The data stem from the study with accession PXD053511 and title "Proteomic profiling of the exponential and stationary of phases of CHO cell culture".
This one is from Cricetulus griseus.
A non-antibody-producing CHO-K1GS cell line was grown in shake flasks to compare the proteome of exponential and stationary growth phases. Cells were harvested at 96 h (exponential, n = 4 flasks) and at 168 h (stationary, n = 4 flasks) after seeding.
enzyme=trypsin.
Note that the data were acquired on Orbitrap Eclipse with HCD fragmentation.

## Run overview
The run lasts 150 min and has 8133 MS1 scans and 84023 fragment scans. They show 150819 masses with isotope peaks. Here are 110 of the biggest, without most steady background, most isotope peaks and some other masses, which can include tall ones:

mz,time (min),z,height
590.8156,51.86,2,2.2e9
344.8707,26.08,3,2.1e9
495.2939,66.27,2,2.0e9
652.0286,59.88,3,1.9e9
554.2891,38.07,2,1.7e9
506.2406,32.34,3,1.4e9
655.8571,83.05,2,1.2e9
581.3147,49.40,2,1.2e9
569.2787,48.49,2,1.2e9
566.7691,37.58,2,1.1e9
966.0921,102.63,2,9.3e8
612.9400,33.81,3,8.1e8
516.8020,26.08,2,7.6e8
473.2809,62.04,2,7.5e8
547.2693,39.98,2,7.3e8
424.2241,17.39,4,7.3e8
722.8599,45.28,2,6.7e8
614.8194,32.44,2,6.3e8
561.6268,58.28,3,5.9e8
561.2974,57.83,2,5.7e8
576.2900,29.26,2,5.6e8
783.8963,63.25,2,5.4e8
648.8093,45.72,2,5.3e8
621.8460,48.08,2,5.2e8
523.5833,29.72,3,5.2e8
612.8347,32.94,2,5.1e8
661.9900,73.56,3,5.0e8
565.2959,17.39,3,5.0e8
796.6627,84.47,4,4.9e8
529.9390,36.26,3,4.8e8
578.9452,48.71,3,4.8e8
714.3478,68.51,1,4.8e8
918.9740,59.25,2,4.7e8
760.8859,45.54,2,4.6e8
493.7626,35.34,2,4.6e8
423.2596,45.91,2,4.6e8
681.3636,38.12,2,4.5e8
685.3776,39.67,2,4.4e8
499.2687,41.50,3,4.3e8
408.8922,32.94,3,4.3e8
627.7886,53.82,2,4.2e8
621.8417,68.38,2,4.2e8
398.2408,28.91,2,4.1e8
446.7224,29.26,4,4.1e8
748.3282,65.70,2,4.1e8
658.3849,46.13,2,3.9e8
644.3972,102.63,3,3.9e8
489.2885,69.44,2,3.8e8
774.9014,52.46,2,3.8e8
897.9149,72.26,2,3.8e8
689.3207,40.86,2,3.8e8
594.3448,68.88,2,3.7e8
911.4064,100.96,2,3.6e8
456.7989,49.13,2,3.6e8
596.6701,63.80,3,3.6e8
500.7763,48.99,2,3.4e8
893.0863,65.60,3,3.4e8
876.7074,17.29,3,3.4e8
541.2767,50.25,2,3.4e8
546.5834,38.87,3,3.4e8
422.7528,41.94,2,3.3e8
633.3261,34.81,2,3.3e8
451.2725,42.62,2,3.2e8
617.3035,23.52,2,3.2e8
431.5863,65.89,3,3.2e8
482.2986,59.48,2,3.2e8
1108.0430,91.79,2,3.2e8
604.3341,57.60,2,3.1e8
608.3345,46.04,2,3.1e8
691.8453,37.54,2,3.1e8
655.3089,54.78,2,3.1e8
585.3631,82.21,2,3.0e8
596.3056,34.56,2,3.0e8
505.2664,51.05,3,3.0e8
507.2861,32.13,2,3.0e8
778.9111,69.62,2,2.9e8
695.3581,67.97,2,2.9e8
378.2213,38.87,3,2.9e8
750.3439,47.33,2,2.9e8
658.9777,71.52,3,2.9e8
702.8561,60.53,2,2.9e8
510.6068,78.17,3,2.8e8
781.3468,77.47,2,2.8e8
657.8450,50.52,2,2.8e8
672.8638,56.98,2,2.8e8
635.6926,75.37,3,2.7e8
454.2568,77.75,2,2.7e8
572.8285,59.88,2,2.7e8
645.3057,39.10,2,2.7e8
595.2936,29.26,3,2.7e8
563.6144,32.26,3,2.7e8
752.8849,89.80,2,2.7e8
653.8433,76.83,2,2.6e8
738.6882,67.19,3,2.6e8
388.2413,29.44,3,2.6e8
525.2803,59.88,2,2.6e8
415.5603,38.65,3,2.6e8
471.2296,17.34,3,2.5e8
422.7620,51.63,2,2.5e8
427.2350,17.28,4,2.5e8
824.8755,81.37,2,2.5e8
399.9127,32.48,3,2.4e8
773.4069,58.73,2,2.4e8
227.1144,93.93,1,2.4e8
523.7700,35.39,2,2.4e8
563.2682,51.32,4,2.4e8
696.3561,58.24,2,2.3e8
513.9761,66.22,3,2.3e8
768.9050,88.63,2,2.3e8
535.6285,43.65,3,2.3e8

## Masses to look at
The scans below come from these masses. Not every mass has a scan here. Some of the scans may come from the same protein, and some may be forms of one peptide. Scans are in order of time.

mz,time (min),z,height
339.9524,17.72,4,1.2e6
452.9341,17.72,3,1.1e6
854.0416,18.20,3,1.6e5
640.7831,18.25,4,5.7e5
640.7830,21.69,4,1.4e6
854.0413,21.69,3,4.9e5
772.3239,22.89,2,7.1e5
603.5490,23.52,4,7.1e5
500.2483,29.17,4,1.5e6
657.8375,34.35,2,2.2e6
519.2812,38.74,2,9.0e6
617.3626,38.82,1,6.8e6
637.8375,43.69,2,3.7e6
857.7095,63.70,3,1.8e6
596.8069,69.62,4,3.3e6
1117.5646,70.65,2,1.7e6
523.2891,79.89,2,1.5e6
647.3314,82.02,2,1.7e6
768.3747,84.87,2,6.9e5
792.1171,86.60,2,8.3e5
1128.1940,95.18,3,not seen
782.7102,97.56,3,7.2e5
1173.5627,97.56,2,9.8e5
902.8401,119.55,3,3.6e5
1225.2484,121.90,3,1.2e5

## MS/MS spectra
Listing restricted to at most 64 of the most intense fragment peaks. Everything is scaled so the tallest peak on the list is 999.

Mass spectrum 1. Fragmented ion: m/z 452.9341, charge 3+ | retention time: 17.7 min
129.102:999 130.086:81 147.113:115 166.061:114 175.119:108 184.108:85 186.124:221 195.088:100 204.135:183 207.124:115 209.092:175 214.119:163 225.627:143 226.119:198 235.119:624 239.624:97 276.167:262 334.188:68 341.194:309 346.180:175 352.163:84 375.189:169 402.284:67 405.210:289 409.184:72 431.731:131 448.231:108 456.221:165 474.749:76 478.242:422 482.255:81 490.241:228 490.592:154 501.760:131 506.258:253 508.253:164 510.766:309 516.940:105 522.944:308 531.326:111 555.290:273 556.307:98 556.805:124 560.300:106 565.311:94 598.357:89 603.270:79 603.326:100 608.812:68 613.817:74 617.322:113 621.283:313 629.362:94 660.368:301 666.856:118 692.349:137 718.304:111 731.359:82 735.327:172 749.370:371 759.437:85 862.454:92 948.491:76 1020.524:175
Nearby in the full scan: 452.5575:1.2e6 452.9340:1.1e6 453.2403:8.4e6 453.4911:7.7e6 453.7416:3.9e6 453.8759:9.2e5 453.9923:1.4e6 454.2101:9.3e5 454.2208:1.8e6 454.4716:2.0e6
Annotated peaks: y_1+ 147.11, y_3+ 402.28, y_4+ 531.33, y_5+ 660.37, y_6+ 759.44, y_9++ 565.31, y_10++ 629.36, b_5+ 598.36, y_1-H2O+ 129.10, y_1-NH3+ 130.09, y_9-H2O++ 556.31, y_9-NH3++ 556.81
Top candidate: VKQELVEEVRK
How sure: fairly confident, 90%
Other contenders: none in contention
From: Vasodilator-stimulated phosphoprotein (Vasp, A0A9J7JY26)
Likely interfering peptide: DKPHVNVGTIGHVDHGK, 4+, precursor 453.24. Ions: y_2+ 204.14, y_3+ 341.19, y_4+ 456.22, b_4+ 478.24, y_5+ 555.29, y_6+ 692.35, y_7+ 749.37, y_8+ 862.45, b_9+ 948.49, y_10+ 1020.52

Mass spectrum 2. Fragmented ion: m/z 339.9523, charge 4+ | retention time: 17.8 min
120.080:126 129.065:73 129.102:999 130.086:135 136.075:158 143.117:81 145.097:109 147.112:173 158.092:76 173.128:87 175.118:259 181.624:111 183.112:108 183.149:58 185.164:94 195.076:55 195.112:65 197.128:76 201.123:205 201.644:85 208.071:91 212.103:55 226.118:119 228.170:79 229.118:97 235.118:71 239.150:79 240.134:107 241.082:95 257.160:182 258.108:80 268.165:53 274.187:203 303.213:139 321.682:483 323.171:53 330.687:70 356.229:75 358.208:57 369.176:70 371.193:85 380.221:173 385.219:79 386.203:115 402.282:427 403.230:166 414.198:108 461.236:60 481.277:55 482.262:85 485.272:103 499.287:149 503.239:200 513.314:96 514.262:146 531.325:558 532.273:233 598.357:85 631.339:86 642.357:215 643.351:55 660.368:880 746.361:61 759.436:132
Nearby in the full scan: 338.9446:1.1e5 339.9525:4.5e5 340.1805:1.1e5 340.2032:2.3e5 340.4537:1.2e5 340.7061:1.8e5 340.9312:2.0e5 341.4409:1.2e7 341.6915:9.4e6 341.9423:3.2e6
Same neutral mass as scan 1, in a different charge state and at about the same time. Shared peaks include scan 1's b_5+, y_1+, y_3+, y_4+, y_5+ and y_6+.
Annotated peaks: y_1+ 147.11, y_2+ 303.21, y_3+ 402.28, y_3++ 201.64, y_4+ 531.33, y_5+ 660.37, y_5++ 330.69, y_6+ 759.44, y_6++ 380.22, b_2+ 228.17, b_3+ 356.23, b_4+ 485.27, b_5+ 598.36, y_1-H2O+ 129.10, y_1-NH3+ 130.09, y_4-H2O+ 513.31, y_4-H2O++ 257.16, y_5-H2O+ 642.36, y_5-H2O++ 321.68, internal VE-CO 201.12, internal VE 229.12, internal QE 258.11, internal QEL 371.19, internal EVR 385.22, internal KQE 386.20, internal KQEL 499.29, internal EEVR 514.26
Top candidate: VKQELVEEVRK
How sure: confident, 99%
Other contenders: none in contention
From: Vasodilator-stimulated phosphoprotein (Vasp, A0A9J7JY26)

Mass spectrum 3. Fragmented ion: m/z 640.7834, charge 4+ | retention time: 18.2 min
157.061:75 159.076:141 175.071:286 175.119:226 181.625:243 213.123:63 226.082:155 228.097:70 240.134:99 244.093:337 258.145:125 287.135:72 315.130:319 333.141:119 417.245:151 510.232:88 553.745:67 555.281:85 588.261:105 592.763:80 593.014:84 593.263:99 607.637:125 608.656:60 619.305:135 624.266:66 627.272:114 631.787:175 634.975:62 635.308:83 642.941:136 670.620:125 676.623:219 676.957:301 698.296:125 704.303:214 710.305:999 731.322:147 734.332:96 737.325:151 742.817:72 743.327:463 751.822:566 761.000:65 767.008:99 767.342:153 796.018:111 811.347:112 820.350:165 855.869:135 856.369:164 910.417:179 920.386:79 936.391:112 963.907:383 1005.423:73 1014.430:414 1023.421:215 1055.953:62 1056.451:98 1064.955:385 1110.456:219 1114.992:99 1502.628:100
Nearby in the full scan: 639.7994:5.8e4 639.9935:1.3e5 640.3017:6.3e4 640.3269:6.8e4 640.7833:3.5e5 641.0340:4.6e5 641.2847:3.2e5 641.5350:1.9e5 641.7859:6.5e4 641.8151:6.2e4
Annotated peaks: y_1+ 175.12, y_3+ 417.25, y_5+ 619.31, y_6+ 734.33, y_8+ 936.39, y_9+ 1023.42, y_10+ 1110.46, y_11++ 624.27, y_14+ 1502.63, y_14++ 751.82, y_15++ 820.35, y_16++ 855.87, y_17++ 920.39, y_18++ 963.91, y_18+++ 642.94, y_19++ 1014.43, y_19+++ 676.62, y_20++ 1064.96, y_20+++ 710.31, y_21+++ 743.33, y_22+++ 767.01, b_2+ 175.07, b_4+ 333.14, b_21+++ 676.96, y_2-NH3+ 287.14, y_14-H2O++ 742.82, y_15-H2O++ 811.35, y_20-H2O++ 1055.95, y_20-NH3++ 1056.45, b_2-H2O+ 157.06, b_3-H2O+ 244.09, b_4-H2O+ 315.13, internal SA 159.08, internal SAV-H2O 240.13, internal SAV 258.15, y_22+++ iso1 767.34, y_16++ iso1 856.37
Top candidate: SSSAVTTSEAHPSAHSSSDDSDLER
How sure: confident, 99%
Other contenders: none in contention
From: Vasodilator-stimulated phosphoprotein (Vasp, A0A9J7JY26)

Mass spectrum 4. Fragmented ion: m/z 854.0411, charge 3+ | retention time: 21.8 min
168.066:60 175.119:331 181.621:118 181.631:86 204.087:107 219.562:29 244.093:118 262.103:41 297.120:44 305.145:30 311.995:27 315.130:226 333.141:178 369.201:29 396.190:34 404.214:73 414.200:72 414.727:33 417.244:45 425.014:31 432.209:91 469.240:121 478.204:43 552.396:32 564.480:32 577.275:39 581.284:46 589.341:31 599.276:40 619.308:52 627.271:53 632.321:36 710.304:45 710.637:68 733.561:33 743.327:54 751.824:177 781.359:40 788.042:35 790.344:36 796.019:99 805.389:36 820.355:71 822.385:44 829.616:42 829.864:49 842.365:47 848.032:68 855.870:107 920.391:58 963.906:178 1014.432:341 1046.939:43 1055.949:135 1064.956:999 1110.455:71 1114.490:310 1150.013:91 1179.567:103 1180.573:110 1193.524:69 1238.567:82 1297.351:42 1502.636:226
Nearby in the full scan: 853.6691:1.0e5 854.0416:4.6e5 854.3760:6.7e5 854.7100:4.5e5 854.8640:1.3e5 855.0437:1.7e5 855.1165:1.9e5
The same neutral mass as scan 3, at another charge, but 4 min later. Shared peaks include that scan's y_14+, y_14++, y_15++, y_16++, y_17++, y_18++, y_19++ and y_20++.
Annotated peaks: y_1+ 175.12, y_3+ 417.24, y_5+ 619.31, y_10+ 1110.46, y_14+ 1502.64, y_14++ 751.82, y_15++ 820.36, y_16++ 855.87, y_17++ 920.39, y_18++ 963.91, y_19++ 1014.43, y_20++ 1064.96, y_21++ 1114.49, y_22++ 1150.01, y_23++ 1193.52, y_23+++ 796.02, b_3+ 262.10, b_4+ 333.14, b_5+ 432.21, y_20-H2O++ 1055.95, b_3-H2O+ 244.09, b_4-H2O+ 315.13, b_5-H2O+ 414.20, a_4+ 305.15, a_5+ 404.21, parent-H2O+++ 848.03
Top candidate: SSSAVTTSEAHPSAHSSSDDSDLER
How sure: confident, 99%
Other contenders: none in contention
From: Vasodilator-stimulated phosphoprotein (Vasp, A0A9J7JY26)

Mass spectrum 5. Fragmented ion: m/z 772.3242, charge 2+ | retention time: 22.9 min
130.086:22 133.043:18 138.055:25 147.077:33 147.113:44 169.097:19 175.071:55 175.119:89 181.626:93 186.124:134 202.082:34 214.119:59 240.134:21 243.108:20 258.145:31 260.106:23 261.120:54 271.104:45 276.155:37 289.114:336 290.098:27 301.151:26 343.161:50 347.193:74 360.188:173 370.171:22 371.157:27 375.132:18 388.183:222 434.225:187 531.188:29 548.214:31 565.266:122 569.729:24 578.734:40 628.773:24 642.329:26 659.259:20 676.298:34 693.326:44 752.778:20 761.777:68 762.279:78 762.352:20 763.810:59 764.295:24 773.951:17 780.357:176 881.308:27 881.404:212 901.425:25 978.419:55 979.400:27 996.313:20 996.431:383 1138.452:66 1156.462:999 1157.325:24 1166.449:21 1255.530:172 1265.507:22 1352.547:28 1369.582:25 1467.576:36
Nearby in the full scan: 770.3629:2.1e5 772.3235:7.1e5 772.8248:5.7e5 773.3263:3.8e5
Annotated peaks: y_1+ 147.11, y_2+ 276.16, y_3+ 347.19, y_4+ 434.23, y_5+ 565.27, y_6+ 693.33, y_7+ 780.36, y_8+ 881.40, y_9+ 996.43, y_10+ 1156.46, y_10++ 578.73, y_11+ 1255.53, y_12+ 1369.58, b_2+ 175.07, b_3+ 289.11, b_4+ 388.18, b_5+ 548.21, b_7+ 764.30, y_1-NH3+ 130.09, y_2-H2O+ 258.15, y_6-NH3+ 676.30, y_7-H2O+ 762.35, y_9-H2O+ 978.42, y_9-NH3+ 979.40, y_10-H2O+ 1138.45, y_10-H2O++ 569.73, y_12-NH3+ 1352.55, b_3-H2O+ 271.10, b_4-H2O+ 370.17, b_4-NH3+ 371.16, b_5-NH3+ 531.19, a_2+ 147.08, a_3+ 261.12, a_4+ 360.19, parent-NH3++ 763.81, internal NV-CO 186.12, internal SN 202.08, internal NV 214.12, internal VC(cam) 260.11, internal SNV 301.15, internal VC(cam)D 375.13, imm. C(cam) 133.04
Top candidate: SSNVC(cam)DTSQMSAEK
How sure: confident, 99%
Other contenders: none in contention
From: Bromodomain adjacent to zinc finger domain protein 1A (H671_5g14938, A0A061I383)

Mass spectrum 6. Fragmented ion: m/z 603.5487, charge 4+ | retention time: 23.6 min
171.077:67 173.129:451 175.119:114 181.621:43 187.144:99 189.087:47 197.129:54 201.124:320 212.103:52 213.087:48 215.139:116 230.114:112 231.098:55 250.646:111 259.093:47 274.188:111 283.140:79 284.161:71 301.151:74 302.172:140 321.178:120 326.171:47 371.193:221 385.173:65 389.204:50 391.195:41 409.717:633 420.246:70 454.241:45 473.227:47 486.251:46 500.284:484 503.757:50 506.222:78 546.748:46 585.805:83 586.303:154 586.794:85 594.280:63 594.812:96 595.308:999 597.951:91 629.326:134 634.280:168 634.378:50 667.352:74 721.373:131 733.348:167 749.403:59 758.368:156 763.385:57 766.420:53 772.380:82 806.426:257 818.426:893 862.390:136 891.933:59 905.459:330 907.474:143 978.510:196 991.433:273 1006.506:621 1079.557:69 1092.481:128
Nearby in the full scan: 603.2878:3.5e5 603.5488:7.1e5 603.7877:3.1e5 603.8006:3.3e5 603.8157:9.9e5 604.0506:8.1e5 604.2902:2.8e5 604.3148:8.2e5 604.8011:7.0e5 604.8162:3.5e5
Annotated peaks: y_1+ 175.12, y_2+ 274.19, y_4+ 500.28, y_4++ 250.65, y_5+ 629.33, y_6+ 758.37, b_3+ 301.15, b_15++ 763.39, b_17++ 891.93, b_3-H2O+ 283.14
Top candidate: ATQVGEKPPKDESASQEEPEVR
How sure: fairly confident, 90%
Other contenders: none in contention
From: Vasodilator-stimulated phosphoprotein (Vasp, A0A9J7JY26)
Likely interfering peptide: ITEEVQDTDR, 2+, precursor 603.29. Ions: b_2+ 215.14, y_3+ 391.20, b_4+ 473.23, y_4+ 506.22, y_5+ 634.28, y_6+ 733.35, y_7+ 862.39, y_8+ 991.43, y_9+ 1092.48

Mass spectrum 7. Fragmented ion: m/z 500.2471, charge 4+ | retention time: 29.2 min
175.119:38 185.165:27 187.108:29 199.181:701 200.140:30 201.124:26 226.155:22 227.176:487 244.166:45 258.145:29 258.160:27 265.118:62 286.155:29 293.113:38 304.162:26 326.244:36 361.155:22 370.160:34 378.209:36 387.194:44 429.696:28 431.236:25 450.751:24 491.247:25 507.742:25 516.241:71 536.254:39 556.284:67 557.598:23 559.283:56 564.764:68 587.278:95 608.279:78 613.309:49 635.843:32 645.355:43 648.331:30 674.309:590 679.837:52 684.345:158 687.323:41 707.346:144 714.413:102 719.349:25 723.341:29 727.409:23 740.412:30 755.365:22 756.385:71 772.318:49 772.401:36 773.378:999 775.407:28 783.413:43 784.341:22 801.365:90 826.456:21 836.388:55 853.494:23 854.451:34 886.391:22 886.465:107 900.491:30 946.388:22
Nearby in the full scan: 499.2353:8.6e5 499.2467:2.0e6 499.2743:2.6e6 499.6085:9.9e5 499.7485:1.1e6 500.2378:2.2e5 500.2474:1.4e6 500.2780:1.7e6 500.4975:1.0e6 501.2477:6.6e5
Annotated peaks: y_5+ 556.28, y_6+ 687.32, y_7+ 801.37, y_10++ 507.74, y_11++ 536.25, y_12++ 564.76, y_13++ 608.28, b_6+ 613.31, b_7+ 684.35, b_8+ 783.41, y_2-NH3+ 258.15, y_7-NH3+ 784.34
Top candidate: AFTHGVAVSGGGGVNMGSHQK
How sure: fairly confident, 90%
Other contenders: none in contention
From: Adducin 3 (LOC100754769, A0A8C2M9D6)
Likely interfering peptide: LLVDSNNPK, 2+, precursor 500.28. Ions: b_2+ 227.18, y_2+ 244.17, b_3+ 326.24, y_5+ 559.28, y_6+ 674.31, b_7+ 756.39, y_7+ 773.38, y_8+ 886.47

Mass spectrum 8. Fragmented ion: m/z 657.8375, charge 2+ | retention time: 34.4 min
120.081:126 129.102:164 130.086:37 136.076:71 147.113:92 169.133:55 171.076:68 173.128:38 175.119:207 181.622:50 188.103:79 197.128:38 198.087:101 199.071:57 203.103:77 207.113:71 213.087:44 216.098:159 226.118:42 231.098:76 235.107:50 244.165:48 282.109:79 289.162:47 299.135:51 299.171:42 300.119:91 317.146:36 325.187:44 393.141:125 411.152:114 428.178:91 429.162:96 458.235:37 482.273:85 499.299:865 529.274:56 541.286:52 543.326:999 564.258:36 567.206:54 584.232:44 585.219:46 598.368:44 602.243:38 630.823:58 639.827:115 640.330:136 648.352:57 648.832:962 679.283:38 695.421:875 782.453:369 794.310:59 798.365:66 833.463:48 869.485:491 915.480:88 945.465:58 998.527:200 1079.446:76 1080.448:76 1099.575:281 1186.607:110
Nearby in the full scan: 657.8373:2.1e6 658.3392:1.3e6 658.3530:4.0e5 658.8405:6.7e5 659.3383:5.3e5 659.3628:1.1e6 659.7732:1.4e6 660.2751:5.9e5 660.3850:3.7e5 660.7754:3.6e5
Annotated peaks: y_1+ 175.12, y_2+ 289.16, y_4+ 499.30, y_5+ 598.37, y_6+ 695.42, y_7+ 782.45, y_8+ 869.49, y_9+ 998.53, y_10+ 1099.58, y_11+ 1186.61, b_2+ 216.10, b_3+ 317.15, y_4-NH3+ 482.27, y_10-H2O++ 541.29, b_2-H2O+ 198.09, b_2-NH3+ 199.07, b_3-H2O+ 299.14, b_3-NH3+ 300.12, b_4-H2O+ 428.18, b_4-NH3+ 429.16, b_6-H2O+ 602.24, b_8-H2O+ 798.37, a_2+ 188.10, parent-H2O++ 648.83, internal PV-CO 169.13, internal PV 197.13, internal TE-CO 203.10, internal TE-H2O 213.09, internal TE 231.10, internal PLN 325.19
Top candidate: QSTESSPVPLNR
How sure: confident, 99%
Other contenders: none in contention
From: Bromodomain adjacent to zinc finger domain protein 1A (H671_5g14938, A0A061I383)
Likely interfering peptide: FSGDLDDQTC(cam)R, 2+, precursor 657.28. Ions: b_2+ 235.11, y_4+ 564.26, y_5+ 679.28, y_6+ 794.31, y_9+ 1079.45

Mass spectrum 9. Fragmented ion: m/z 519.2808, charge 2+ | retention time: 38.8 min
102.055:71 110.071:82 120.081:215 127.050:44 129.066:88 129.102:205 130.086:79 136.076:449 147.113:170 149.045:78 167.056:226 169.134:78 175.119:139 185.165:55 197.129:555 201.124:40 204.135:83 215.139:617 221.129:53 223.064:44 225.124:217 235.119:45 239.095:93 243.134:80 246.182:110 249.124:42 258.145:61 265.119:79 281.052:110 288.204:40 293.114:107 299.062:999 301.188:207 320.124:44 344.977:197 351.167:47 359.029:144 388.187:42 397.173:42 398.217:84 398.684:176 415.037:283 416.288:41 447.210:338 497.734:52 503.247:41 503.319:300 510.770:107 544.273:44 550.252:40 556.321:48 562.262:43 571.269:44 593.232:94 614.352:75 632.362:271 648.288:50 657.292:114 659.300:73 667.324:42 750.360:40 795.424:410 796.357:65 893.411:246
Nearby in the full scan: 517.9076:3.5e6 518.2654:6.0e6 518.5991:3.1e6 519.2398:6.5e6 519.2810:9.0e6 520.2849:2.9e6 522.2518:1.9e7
Annotated peaks: y_1+ 147.11, y_2+ 246.18, y_4+ 416.29, y_5+ 503.32, y_6+ 632.36, y_7+ 795.42, y_7++ 398.22, b_2+ 243.13, y_1-H2O+ 129.10, y_1-NH3+ 130.09, y_6-H2O+ 614.35, b_2-H2O+ 225.12, b_3-H2O+ 388.19, a_1+ 102.06, a_2+ 215.14, parent-NH3++ 510.77, internal SAV 258.15, imm. Y 136.08
Top candidate: EIYESAVVK
How sure: confident, 99%
Other contenders: none in contention
From: Bromodomain adjacent to zinc finger domain protein 1A (H671_5g14938, A0A061I383)

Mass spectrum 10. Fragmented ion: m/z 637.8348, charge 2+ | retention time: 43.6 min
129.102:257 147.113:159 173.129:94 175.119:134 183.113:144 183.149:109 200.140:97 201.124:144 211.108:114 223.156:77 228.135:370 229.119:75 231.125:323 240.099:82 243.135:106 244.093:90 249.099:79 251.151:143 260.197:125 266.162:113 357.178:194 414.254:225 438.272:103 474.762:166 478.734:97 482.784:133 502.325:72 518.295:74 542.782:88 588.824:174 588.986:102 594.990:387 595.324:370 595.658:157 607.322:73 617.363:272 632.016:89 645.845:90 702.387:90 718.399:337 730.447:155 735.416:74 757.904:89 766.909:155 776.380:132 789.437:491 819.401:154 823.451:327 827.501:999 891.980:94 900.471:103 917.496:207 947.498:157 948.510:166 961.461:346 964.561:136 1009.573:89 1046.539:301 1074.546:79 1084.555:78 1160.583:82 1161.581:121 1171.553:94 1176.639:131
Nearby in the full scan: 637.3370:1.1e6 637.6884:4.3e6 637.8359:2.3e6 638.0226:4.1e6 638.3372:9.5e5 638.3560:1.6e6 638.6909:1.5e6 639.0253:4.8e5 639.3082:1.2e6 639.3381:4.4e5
Annotated peaks: y_1+ 147.11, y_7+ 776.38, y_9+ 961.46, y_10+ 1074.55, y_11+ 1161.58, b_2+ 201.12, y_1-H2O+ 129.10, b_2-H2O+ 183.11, a_2+ 173.13
Top candidate: LSLGQEDNIASK
How sure: fairly confident, 90%
Other contenders: none in contention
From: Bromodomain adjacent to zinc finger domain protein 1A (H671_5g14938, A0A061I383)
Likely interfering peptide: KHLEINPDHPIVETLR, 3+, precursor 637.69. Ions: y_1+ 175.12, b_2+ 266.16, y_4+ 518.30, y_5+ 617.36, y_6+ 730.45, b_6+ 735.42, y_7+ 827.50, b_8+ 947.50, y_8+ 964.56, b_9+ 1084.56, y_10+ 1176.64

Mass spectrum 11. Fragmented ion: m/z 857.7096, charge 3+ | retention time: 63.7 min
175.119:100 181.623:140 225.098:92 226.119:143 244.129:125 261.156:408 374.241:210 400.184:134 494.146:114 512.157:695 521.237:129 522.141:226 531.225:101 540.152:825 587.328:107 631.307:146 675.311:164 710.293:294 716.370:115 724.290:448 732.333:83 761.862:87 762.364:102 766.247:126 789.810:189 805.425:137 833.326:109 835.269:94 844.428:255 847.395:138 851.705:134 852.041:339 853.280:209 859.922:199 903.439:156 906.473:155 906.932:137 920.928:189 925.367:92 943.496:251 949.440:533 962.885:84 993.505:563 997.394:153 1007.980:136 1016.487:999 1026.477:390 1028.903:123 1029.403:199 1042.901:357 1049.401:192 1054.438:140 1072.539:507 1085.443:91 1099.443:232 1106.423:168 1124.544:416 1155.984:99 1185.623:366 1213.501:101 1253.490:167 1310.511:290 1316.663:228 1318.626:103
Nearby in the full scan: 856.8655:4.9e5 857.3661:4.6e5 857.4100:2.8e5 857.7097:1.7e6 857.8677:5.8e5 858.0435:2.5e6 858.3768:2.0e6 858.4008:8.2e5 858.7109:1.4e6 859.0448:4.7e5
Annotated peaks: y_2+ 261.16, y_3+ 374.24, y_7+ 805.43, y_8+ 906.47, y_9+ 993.51, y_10+ 1124.54, y_11++ 631.31, y_12+ 1318.63, y_14++ 761.86, y_16++ 859.92, y_17++ 903.44, y_19++ 1016.49, b_5+ 540.15, b_7+ 766.25, b_8+ 853.28, b_10+ 1049.40, b_11+ 1106.42, b_12+ 1253.49, b_13+ 1310.51, b_14++ 724.29, b_15++ 789.81, b_16++ 833.33, b_19++ 962.89, b_20++ 1042.90, b_21++ 1099.44, b_22++ 1155.98, y_2-NH3+ 244.13, y_19-NH3++ 1007.98, b_5-H2O+ 522.14, b_8-H2O+ 835.27, b_18-H2O++ 925.37, a_5+ 512.16, parent-H2O+++ 851.71, parent-NH3+++ 852.04, internal SH 225.10, y_14++ iso1 762.36
Top candidate: C(pyrocam)GDSHPESPVGFGHMSTTGC(cam)ILNK
How sure: leaning, 70%
Other contenders: none of these (doubtful, 30%)
From: Choline/ethanolaminephosphotransferase 1 (H671_1g2673, A0A061INC6), if the peptide is right

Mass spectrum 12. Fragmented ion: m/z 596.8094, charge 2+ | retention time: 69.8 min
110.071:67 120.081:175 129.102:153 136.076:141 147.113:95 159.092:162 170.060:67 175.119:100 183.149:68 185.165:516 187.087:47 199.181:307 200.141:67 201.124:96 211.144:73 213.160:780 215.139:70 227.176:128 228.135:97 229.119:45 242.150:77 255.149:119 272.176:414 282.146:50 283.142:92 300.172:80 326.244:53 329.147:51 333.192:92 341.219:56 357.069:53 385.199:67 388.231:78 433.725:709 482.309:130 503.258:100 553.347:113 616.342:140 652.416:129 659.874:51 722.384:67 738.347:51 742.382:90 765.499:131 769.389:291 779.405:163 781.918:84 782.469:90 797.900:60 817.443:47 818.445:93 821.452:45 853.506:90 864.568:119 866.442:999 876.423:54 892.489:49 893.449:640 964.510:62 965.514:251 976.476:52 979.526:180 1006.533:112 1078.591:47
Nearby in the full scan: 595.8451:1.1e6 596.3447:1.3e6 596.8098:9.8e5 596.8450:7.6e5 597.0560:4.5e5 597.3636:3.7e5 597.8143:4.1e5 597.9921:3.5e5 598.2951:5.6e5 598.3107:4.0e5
Annotated peaks: y_1+ 175.12, y_3+ 388.23, y_4+ 503.26, y_5+ 616.34, y_6+ 779.41, y_7+ 893.45, y_8+ 1006.53, b_2+ 300.17, y_7-NH3+ 876.42, a_2+ 272.18, internal DVN 329.15, imm. Y 136.08, imm. W 159.09
Top candidate: WINYLDVNR
How sure: confident, 99%
Other contenders: none in contention
From: long-chain-fatty-acid--CoA ligase (LOC100772169, A0A8C2M8S7)
Likely interfering peptide: VIIPPSFAYGK, 2+, precursor 596.34. Ions: y_1+ 147.11, b_2+ 213.16, b_3+ 326.24, y_7+ 769.39, y_8+ 866.44, y_9+ 979.53

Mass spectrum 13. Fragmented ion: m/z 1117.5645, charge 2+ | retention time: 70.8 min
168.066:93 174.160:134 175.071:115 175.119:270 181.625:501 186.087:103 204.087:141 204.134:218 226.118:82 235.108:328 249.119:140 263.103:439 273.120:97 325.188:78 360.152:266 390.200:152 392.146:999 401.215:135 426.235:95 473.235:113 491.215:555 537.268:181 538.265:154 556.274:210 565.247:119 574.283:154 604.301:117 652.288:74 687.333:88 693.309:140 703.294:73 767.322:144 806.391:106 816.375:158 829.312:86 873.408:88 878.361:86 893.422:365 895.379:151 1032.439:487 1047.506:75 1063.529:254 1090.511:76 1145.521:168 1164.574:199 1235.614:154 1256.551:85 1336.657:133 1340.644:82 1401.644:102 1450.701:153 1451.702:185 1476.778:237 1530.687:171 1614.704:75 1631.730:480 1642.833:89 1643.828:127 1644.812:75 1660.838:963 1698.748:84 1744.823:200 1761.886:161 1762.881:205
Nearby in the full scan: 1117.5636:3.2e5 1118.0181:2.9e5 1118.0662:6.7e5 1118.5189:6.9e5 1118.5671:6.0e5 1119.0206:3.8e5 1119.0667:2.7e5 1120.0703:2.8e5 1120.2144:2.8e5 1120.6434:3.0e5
Annotated peaks: y_5+ 565.25, y_6+ 693.31, y_7+ 806.39, y_8+ 893.42, y_10+ 1063.53, y_11+ 1164.57, y_12+ 1235.61, y_13+ 1336.66, y_14+ 1450.70, y_16+ 1660.84, y_17+ 1761.89, b_2+ 175.07, b_4+ 360.15, b_5+ 473.24, b_6+ 574.28, y_16-H2O+ 1642.83, b_6-H2O+ 556.27, internal SGQ 273.12, internal PLN 325.19, internal TPLN 426.24, y_14+ iso1 1451.70, y_16-H2O+ iso1 1643.83, y_17+ iso1 1762.88
Top candidate: SSGQLTPLNTATGLSLQDSESK
How sure: confident, 99%
Other contenders: none in contention
From: Bromodomain adjacent to zinc finger domain protein 1A (H671_5g14938, A0A061I383)

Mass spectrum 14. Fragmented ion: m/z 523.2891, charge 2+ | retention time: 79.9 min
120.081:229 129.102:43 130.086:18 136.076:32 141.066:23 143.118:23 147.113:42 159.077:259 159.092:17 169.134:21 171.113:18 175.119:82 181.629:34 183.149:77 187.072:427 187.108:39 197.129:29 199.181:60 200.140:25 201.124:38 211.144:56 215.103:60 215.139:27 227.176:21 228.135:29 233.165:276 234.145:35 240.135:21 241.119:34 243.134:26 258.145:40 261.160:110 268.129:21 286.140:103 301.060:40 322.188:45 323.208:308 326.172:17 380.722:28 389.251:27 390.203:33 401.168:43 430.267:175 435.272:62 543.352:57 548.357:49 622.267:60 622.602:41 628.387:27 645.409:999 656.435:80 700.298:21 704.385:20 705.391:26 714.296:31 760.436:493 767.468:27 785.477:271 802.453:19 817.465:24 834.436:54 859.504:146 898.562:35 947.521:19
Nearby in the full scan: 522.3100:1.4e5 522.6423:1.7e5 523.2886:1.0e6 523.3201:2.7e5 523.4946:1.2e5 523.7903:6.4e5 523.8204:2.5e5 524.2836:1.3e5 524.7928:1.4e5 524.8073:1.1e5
Annotated peaks: y_1+ 175.12, y_2+ 322.19, y_3+ 435.27, y_4+ 548.36, y_5+ 645.41, y_5++ 323.21, y_6+ 760.44, y_6++ 380.72, y_7+ 859.50, b_2+ 187.07, b_3+ 286.14, b_4+ 401.17, y_5-NH3+ 628.39, b_3-H2O+ 268.13, a_2+ 159.08, a_3+ 258.15, internal AV-CO 143.12, internal AV 171.11, internal PL-CO 183.15, internal VD-CO 187.11, internal LL-CO 199.18, internal PL 211.14, internal VD 215.10, internal LL 227.18, internal LF-CO 233.17, internal LF 261.16, internal DPL 326.17, imm. F 120.08
Top candidate: DAVDPLLFR
How sure: confident, 99%
Other contenders: none in contention
From: Bromodomain adjacent to zinc finger domain protein 1A (H671_5g14938, A0A061I383)

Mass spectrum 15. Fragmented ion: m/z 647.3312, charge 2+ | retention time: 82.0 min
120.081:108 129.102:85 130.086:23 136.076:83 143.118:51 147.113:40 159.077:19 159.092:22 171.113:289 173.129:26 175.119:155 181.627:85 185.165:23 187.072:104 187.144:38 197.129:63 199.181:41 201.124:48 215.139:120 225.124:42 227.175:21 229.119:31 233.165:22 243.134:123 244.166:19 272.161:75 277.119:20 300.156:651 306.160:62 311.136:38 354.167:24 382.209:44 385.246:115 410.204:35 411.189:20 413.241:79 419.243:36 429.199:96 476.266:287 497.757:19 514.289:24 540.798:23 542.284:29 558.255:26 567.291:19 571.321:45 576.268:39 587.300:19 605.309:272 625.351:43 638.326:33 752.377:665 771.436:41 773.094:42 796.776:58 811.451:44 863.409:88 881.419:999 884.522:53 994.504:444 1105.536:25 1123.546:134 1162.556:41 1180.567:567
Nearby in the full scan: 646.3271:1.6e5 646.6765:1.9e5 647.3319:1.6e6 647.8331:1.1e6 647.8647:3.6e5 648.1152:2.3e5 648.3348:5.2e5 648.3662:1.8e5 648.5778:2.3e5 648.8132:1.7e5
Annotated peaks: y_1+ 175.12, y_2+ 306.16, y_3+ 419.24, y_4+ 476.27, y_5+ 605.31, y_6+ 752.38, y_7+ 881.42, y_8+ 994.50, y_8++ 497.76, y_9+ 1123.55, y_10+ 1180.57, b_2+ 171.11, b_3+ 300.16, b_4+ 413.24, b_5+ 542.28, y_5-H2O+ 587.30, y_7-H2O+ 863.41, y_9-H2O+ 1105.54, y_10-H2O+ 1162.56, a_2+ 143.12, a_3+ 272.16, a_4+ 385.25, a_5+ 514.29, parent-H2O++ 638.33, internal GE-CO 159.08, internal GE 187.07, internal EI-CO 215.14, internal EI-H2O 225.12, internal EI 243.13, internal EF 277.12, internal GEIE 429.20, imm. F 120.08
Top candidate: IGEIEFEGLMR
How sure: confident, 99%
Other contenders: none in contention
From: Adducin 3 (LOC100754769, A0A8C2M9D6)

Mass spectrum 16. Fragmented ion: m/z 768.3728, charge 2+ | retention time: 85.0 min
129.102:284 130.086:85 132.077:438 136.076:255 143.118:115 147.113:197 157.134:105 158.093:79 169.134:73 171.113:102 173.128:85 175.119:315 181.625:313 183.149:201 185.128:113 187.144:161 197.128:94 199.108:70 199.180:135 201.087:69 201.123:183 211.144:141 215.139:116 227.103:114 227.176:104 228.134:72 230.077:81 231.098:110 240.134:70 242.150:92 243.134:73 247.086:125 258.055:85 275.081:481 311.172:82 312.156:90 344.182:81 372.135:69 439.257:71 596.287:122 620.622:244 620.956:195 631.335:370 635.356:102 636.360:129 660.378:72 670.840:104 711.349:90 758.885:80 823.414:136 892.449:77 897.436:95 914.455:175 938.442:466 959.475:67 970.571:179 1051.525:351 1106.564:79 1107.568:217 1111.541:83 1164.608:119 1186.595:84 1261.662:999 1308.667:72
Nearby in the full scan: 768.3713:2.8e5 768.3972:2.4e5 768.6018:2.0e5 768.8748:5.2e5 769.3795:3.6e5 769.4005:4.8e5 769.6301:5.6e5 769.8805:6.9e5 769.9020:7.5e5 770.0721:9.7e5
Annotated peaks: y_1+ 147.11, y_5+ 596.29, y_7+ 823.41, y_8+ 938.44, y_9+ 1051.53, y_10+ 1164.61, y_11+ 1261.66, y_11++ 631.34, y_12++ 711.35, b_2+ 275.08, b_3+ 372.14, y_1-H2O+ 129.10, y_1-NH3+ 130.09, y_2-NH3+ 201.12, b_2-NH3+ 258.06, a_2+ 247.09, internal PLID 439.26
Top candidate: NC(cam)PLIDNIC(cam)AFAK
How sure: confident, 99%
Other contenders: none in contention
From: long-chain-fatty-acid--CoA ligase (LOC100772169, A0A8C2M8S7)

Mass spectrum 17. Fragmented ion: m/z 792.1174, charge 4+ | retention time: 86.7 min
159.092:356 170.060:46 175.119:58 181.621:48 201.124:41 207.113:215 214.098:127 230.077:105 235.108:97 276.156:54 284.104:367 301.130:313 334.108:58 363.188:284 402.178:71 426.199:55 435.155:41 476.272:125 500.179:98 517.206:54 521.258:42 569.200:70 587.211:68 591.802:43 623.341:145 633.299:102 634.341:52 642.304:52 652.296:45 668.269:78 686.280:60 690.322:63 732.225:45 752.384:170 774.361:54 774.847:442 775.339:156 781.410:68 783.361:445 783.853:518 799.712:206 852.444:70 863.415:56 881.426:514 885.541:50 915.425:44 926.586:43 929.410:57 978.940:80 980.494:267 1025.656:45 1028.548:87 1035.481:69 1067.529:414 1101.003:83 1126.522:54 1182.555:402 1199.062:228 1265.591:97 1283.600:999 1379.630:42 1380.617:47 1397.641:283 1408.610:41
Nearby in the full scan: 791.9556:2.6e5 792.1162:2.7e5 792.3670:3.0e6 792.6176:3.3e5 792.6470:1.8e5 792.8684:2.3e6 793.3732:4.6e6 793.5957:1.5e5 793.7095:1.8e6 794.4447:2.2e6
Annotated peaks: y_1+ 175.12, y_16++ 929.41, y_17++ 978.94, y_18++ 1035.48, y_19++ 1101.00, y_21++ 1199.06, y_21+++ 799.71, b_2+ 235.11, a_2+ 207.11
Top candidate: SFTSMDVPVMIVNGKDEMHDAEDELAQR selected as M+1
How sure: leaning, 80%
Other contenders: none of these (doubtful, 20%)
From: Adducin 3 (LOC100754769, A0A8C2M9D6), if the peptide is right

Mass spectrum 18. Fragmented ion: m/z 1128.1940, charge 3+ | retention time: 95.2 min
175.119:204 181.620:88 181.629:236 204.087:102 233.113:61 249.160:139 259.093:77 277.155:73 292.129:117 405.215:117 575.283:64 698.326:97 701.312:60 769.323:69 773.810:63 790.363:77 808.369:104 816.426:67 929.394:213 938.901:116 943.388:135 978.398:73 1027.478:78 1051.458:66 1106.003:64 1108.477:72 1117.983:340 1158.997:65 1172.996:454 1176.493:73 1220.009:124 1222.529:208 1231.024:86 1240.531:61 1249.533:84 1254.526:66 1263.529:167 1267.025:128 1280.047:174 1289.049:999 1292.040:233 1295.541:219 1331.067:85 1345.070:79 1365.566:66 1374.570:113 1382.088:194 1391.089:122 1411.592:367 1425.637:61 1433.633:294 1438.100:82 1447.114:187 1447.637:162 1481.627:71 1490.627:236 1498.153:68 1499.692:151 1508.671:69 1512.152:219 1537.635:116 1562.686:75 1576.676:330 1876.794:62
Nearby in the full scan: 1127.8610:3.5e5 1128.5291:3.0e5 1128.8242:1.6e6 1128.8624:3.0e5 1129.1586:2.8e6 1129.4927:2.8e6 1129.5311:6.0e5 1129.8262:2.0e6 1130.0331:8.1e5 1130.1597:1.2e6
Annotated peaks: -
Top candidate: unidentified

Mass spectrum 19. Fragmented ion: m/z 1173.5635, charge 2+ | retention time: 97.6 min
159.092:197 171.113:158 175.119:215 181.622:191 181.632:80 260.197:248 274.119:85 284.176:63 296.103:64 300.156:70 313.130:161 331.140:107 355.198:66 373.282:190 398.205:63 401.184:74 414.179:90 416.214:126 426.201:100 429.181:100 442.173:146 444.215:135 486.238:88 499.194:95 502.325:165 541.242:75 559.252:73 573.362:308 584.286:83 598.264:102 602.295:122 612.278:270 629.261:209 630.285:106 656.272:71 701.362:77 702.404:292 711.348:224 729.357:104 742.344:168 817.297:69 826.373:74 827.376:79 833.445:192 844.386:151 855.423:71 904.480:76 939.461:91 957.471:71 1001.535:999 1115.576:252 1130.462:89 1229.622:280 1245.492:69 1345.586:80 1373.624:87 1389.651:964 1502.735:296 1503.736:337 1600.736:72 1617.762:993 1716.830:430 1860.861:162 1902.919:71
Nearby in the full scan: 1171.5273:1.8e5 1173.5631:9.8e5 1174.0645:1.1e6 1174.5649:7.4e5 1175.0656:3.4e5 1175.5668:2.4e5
Annotated peaks: y_2+ 260.20, y_3+ 373.28, y_4+ 502.33, y_5+ 573.36, y_6+ 702.40, y_7+ 833.45, y_8+ 904.48, y_9+ 1001.54, y_10+ 1115.58, y_11+ 1229.62, y_12+ 1389.65, y_13+ 1502.74, y_14+ 1617.76, y_15+ 1716.83, y_16+ 1902.92, b_2+ 171.11, b_3+ 300.16, b_6+ 630.29, b_7+ 729.36, b_8+ 844.39, b_9+ 957.47, b_12+ 1345.59, y_14-NH3+ 1600.74, b_5-H2O+ 426.20, b_6-H2O+ 612.28, b_7-H2O+ 711.35, b_8-H2O+ 826.37, b_9-H2O+ 939.46, a_6+ 602.30, a_7+ 701.36, internal SW 274.12, internal GSW-H2O 313.13, internal GSW 331.14, internal WVD 401.18, internal NPAM 414.18, internal PAME 429.18, internal PAMEAE 629.26, imm. W 159.09, y_13+ iso1 1503.74
Top candidate: GIEGSWVDIC(cam)NNPAMEAEILK
How sure: confident, 99%
Other contenders: none in contention
From: long-chain-fatty-acid--CoA ligase (LOC100772169, A0A8C2M8S7)

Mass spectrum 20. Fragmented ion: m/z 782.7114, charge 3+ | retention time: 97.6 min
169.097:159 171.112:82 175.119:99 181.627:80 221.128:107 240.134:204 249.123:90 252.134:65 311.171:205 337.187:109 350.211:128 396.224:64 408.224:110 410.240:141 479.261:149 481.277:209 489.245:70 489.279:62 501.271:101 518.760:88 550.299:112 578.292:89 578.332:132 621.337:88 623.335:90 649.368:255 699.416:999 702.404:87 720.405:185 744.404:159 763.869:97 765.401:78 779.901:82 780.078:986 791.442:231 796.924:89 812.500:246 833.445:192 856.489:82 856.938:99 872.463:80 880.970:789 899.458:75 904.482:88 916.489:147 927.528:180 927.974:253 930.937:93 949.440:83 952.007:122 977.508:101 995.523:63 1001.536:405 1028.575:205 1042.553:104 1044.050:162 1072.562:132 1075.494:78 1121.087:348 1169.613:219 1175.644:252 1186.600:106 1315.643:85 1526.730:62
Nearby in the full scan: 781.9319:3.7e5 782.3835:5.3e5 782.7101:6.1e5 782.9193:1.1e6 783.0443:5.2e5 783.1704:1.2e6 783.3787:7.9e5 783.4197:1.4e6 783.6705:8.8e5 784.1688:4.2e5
Same neutral mass as scan 19, at another charge and at about the same time. Recurring here: scan 19's b_2+, y_6+, y_7+, y_8+ and y_9+.
Annotated peaks: y_6+ 702.40, y_7+ 833.45, y_8+ 904.48, y_9+ 1001.54, y_9++ 501.27, b_2+ 171.11, y_7-H2O++ 408.22
Top candidate: GIEGSWVDIC(cam)NNPAMEAEILK
How sure: fairly confident, 90%
Other contenders: none in contention
From: long-chain-fatty-acid--CoA ligase (LOC100772169, A0A8C2M8S7)

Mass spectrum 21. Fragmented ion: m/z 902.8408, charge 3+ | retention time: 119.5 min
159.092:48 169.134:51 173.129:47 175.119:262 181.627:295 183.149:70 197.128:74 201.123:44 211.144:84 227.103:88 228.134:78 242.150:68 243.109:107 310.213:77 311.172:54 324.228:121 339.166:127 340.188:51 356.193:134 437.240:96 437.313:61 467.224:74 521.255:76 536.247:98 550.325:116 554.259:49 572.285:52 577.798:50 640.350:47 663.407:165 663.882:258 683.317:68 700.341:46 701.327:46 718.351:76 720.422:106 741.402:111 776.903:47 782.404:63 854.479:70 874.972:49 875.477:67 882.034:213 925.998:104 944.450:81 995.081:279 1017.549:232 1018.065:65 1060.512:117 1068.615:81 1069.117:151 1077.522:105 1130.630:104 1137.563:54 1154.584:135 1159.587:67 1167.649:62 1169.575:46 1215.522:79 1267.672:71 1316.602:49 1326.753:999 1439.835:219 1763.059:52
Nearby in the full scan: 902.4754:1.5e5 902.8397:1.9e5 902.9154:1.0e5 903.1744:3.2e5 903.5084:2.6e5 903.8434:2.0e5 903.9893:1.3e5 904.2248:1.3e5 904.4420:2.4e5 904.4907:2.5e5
Annotated peaks: y_1+ 175.12, y_5+ 640.35, y_6+ 741.40, y_7+ 854.48, y_8+ 1017.55, y_9+ 1130.63, y_11+ 1326.75, y_11++ 663.88, y_12+ 1439.84, y_12++ 720.42, y_15+ 1763.06, y_15++ 882.03, y_17++ 995.08, y_18++ 1068.62, b_2+ 243.11, b_3+ 356.19, b_6+ 718.35, b_8+ 944.45, b_10+ 1154.58, b_11+ 1267.67, y_20-NH3++ 1167.65, b_3-NH3+ 339.17, b_4-NH3+ 467.22, b_5-NH3+ 554.26, b_6-H2O+ 700.34, b_6-NH3+ 701.33, b_10-NH3+ 1137.56, internal PV-CO 169.13, internal PL-CO 183.15, internal PV 197.13, internal PL 211.14, internal PE 227.10, internal NL 228.13, internal LQ 242.15, internal IPV 310.21, internal PLI 324.23, internal EPL 340.19, internal PEPL 437.24, internal PLII 437.31, internal PEPLI 550.33, internal PEPLII 663.41, y_18++ iso1 1069.12
Top candidate: QNLQSFPEPLIIPVLYLTNLTHR
How sure: confident, 99%
Other contenders: none in contention
From: Bromodomain adjacent to zinc finger domain protein 1A (H671_5g14938, A0A061I383)

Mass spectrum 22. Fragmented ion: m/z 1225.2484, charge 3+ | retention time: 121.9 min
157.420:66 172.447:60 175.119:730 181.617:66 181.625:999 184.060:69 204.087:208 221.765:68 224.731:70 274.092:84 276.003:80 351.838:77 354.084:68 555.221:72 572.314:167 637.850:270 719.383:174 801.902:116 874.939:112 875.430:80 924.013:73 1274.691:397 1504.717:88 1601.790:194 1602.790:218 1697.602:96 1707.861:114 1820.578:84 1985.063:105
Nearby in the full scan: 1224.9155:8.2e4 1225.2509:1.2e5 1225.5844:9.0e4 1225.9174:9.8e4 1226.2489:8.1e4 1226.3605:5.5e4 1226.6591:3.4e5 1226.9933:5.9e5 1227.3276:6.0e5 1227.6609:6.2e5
Annotated peaks: y_1+ 175.12, y_5+ 572.31, y_6+ 719.38, y_11+ 1274.69, y_11++ 637.85, y_13+ 1504.72, y_14+ 1601.79, y_15++ 874.94, y_14+ iso1 1602.79
Top candidate: ASSLSTYNIAEQDFSYFFPDDPPTFIFSPVNR selected as M+1
How sure: tentative, 60%
Other contenders: none of these (tentative, 40%)
From: Bromodomain adjacent to zinc finger domain protein 1A (H671_5g14938, A0A061I383), if the peptide is right

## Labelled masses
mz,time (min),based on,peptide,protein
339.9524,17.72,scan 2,VKQELVEEVRK,Vasp
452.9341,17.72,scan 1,VKQELVEEVRK,Vasp
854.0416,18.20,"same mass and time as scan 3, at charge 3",SSSAVTTSEAHPSAHSSSDDSDLER,Vasp
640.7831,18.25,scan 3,SSSAVTTSEAHPSAHSSSDDSDLER,Vasp
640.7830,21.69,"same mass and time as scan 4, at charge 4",SSSAVTTSEAHPSAHSSSDDSDLER,Vasp
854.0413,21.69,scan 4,SSSAVTTSEAHPSAHSSSDDSDLER,Vasp
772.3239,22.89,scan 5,SSNVC(cam)DTSQMSAEK,Bromodomain adjacent to zinc finger domain protein 1A (A0A061I383)
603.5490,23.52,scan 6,ATQVGEKPPKDESASQEEPEVR,Vasp
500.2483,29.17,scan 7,AFTHGVAVSGGGGVNMGSHQK,Adducin 3 (A0A8C2M9D6)
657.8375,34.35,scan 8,QSTESSPVPLNR,Bromodomain adjacent to zinc finger domain protein 1A (A0A061I383)
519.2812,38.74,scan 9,EIYESAVVK,Bromodomain adjacent to zinc finger domain protein 1A (A0A061I383)
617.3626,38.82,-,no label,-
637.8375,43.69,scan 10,LSLGQEDNIASK,Bromodomain adjacent to zinc finger domain protein 1A (A0A061I383)
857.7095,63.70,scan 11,C(pyrocam)GDSHPESPVGFGHMSTTGC(cam)ILNK (uncertain),"Choline/ethanolaminephosphotransferase 1 (A0A061INC6), if the peptide is right"
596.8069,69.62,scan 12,WINYLDVNR,long-chain-fatty-acid--CoA ligase (A0A8C2M8S7)
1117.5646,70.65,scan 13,SSGQLTPLNTATGLSLQDSESK,Bromodomain adjacent to zinc finger domain protein 1A (A0A061I383)
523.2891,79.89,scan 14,DAVDPLLFR,Bromodomain adjacent to zinc finger domain protein 1A (A0A061I383)
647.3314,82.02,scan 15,IGEIEFEGLMR,Adducin 3 (A0A8C2M9D6)
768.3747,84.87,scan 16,NC(cam)PLIDNIC(cam)AFAK,long-chain-fatty-acid--CoA ligase (A0A8C2M8S7)
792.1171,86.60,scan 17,SFTSMDVPVMIVNGKDEMHDAEDELAQR selected as M+1 (uncertain),"Adducin 3 (A0A8C2M9D6), if the peptide is right"
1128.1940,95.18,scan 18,no label,-
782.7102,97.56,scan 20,GIEGSWVDIC(cam)NNPAMEAEILK,long-chain-fatty-acid--CoA ligase (A0A8C2M8S7)
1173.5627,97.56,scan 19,GIEGSWVDIC(cam)NNPAMEAEILK,long-chain-fatty-acid--CoA ligase (A0A8C2M8S7)
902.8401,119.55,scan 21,QNLQSFPEPLIIPVLYLTNLTHR,Bromodomain adjacent to zinc finger domain protein 1A (A0A061I383)
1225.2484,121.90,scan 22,ASSLSTYNIAEQDFSYFFPDDPPTFIFSPVNR selected as M+1 (uncertain),"Bromodomain adjacent to zinc finger domain protein 1A (A0A061I383), if the peptide is right"

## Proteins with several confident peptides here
- Scans 1, 2, 3, 4 and 6: 3 peptides of Vasodilator-stimulated phosphoprotein (Vasp, A0A9J7JY26). These scans cover residues 272-293 and 317-352 of its 375 residues.
- Scans 5, 8, 9, 10, 13, 14 and 21: 7 peptides of Bromodomain adjacent to zinc finger domain protein 1A (H671_5g14938, A0A061I383). These scans cover residues 381-403, 488-496, 505-513, 588-599, 1277-1290, 1699-1720 and 1727-1738 of its 2044 residues. Scan 22 may belong here too.
- Scans 7 and 15: 2 peptides of Adducin 3 (LOC100754769, A0A8C2M9D6). These scans cover residues 343-363 and 366-376 of its 706 residues. Scan 17 may belong here too.
- Scans 12, 16, 19 and 20: 3 peptides of long-chain-fatty-acid--CoA ligase (LOC100772169, A0A8C2M8S7). These scans cover residues 125-133, 594-606 and 631-651 of its 711 residues.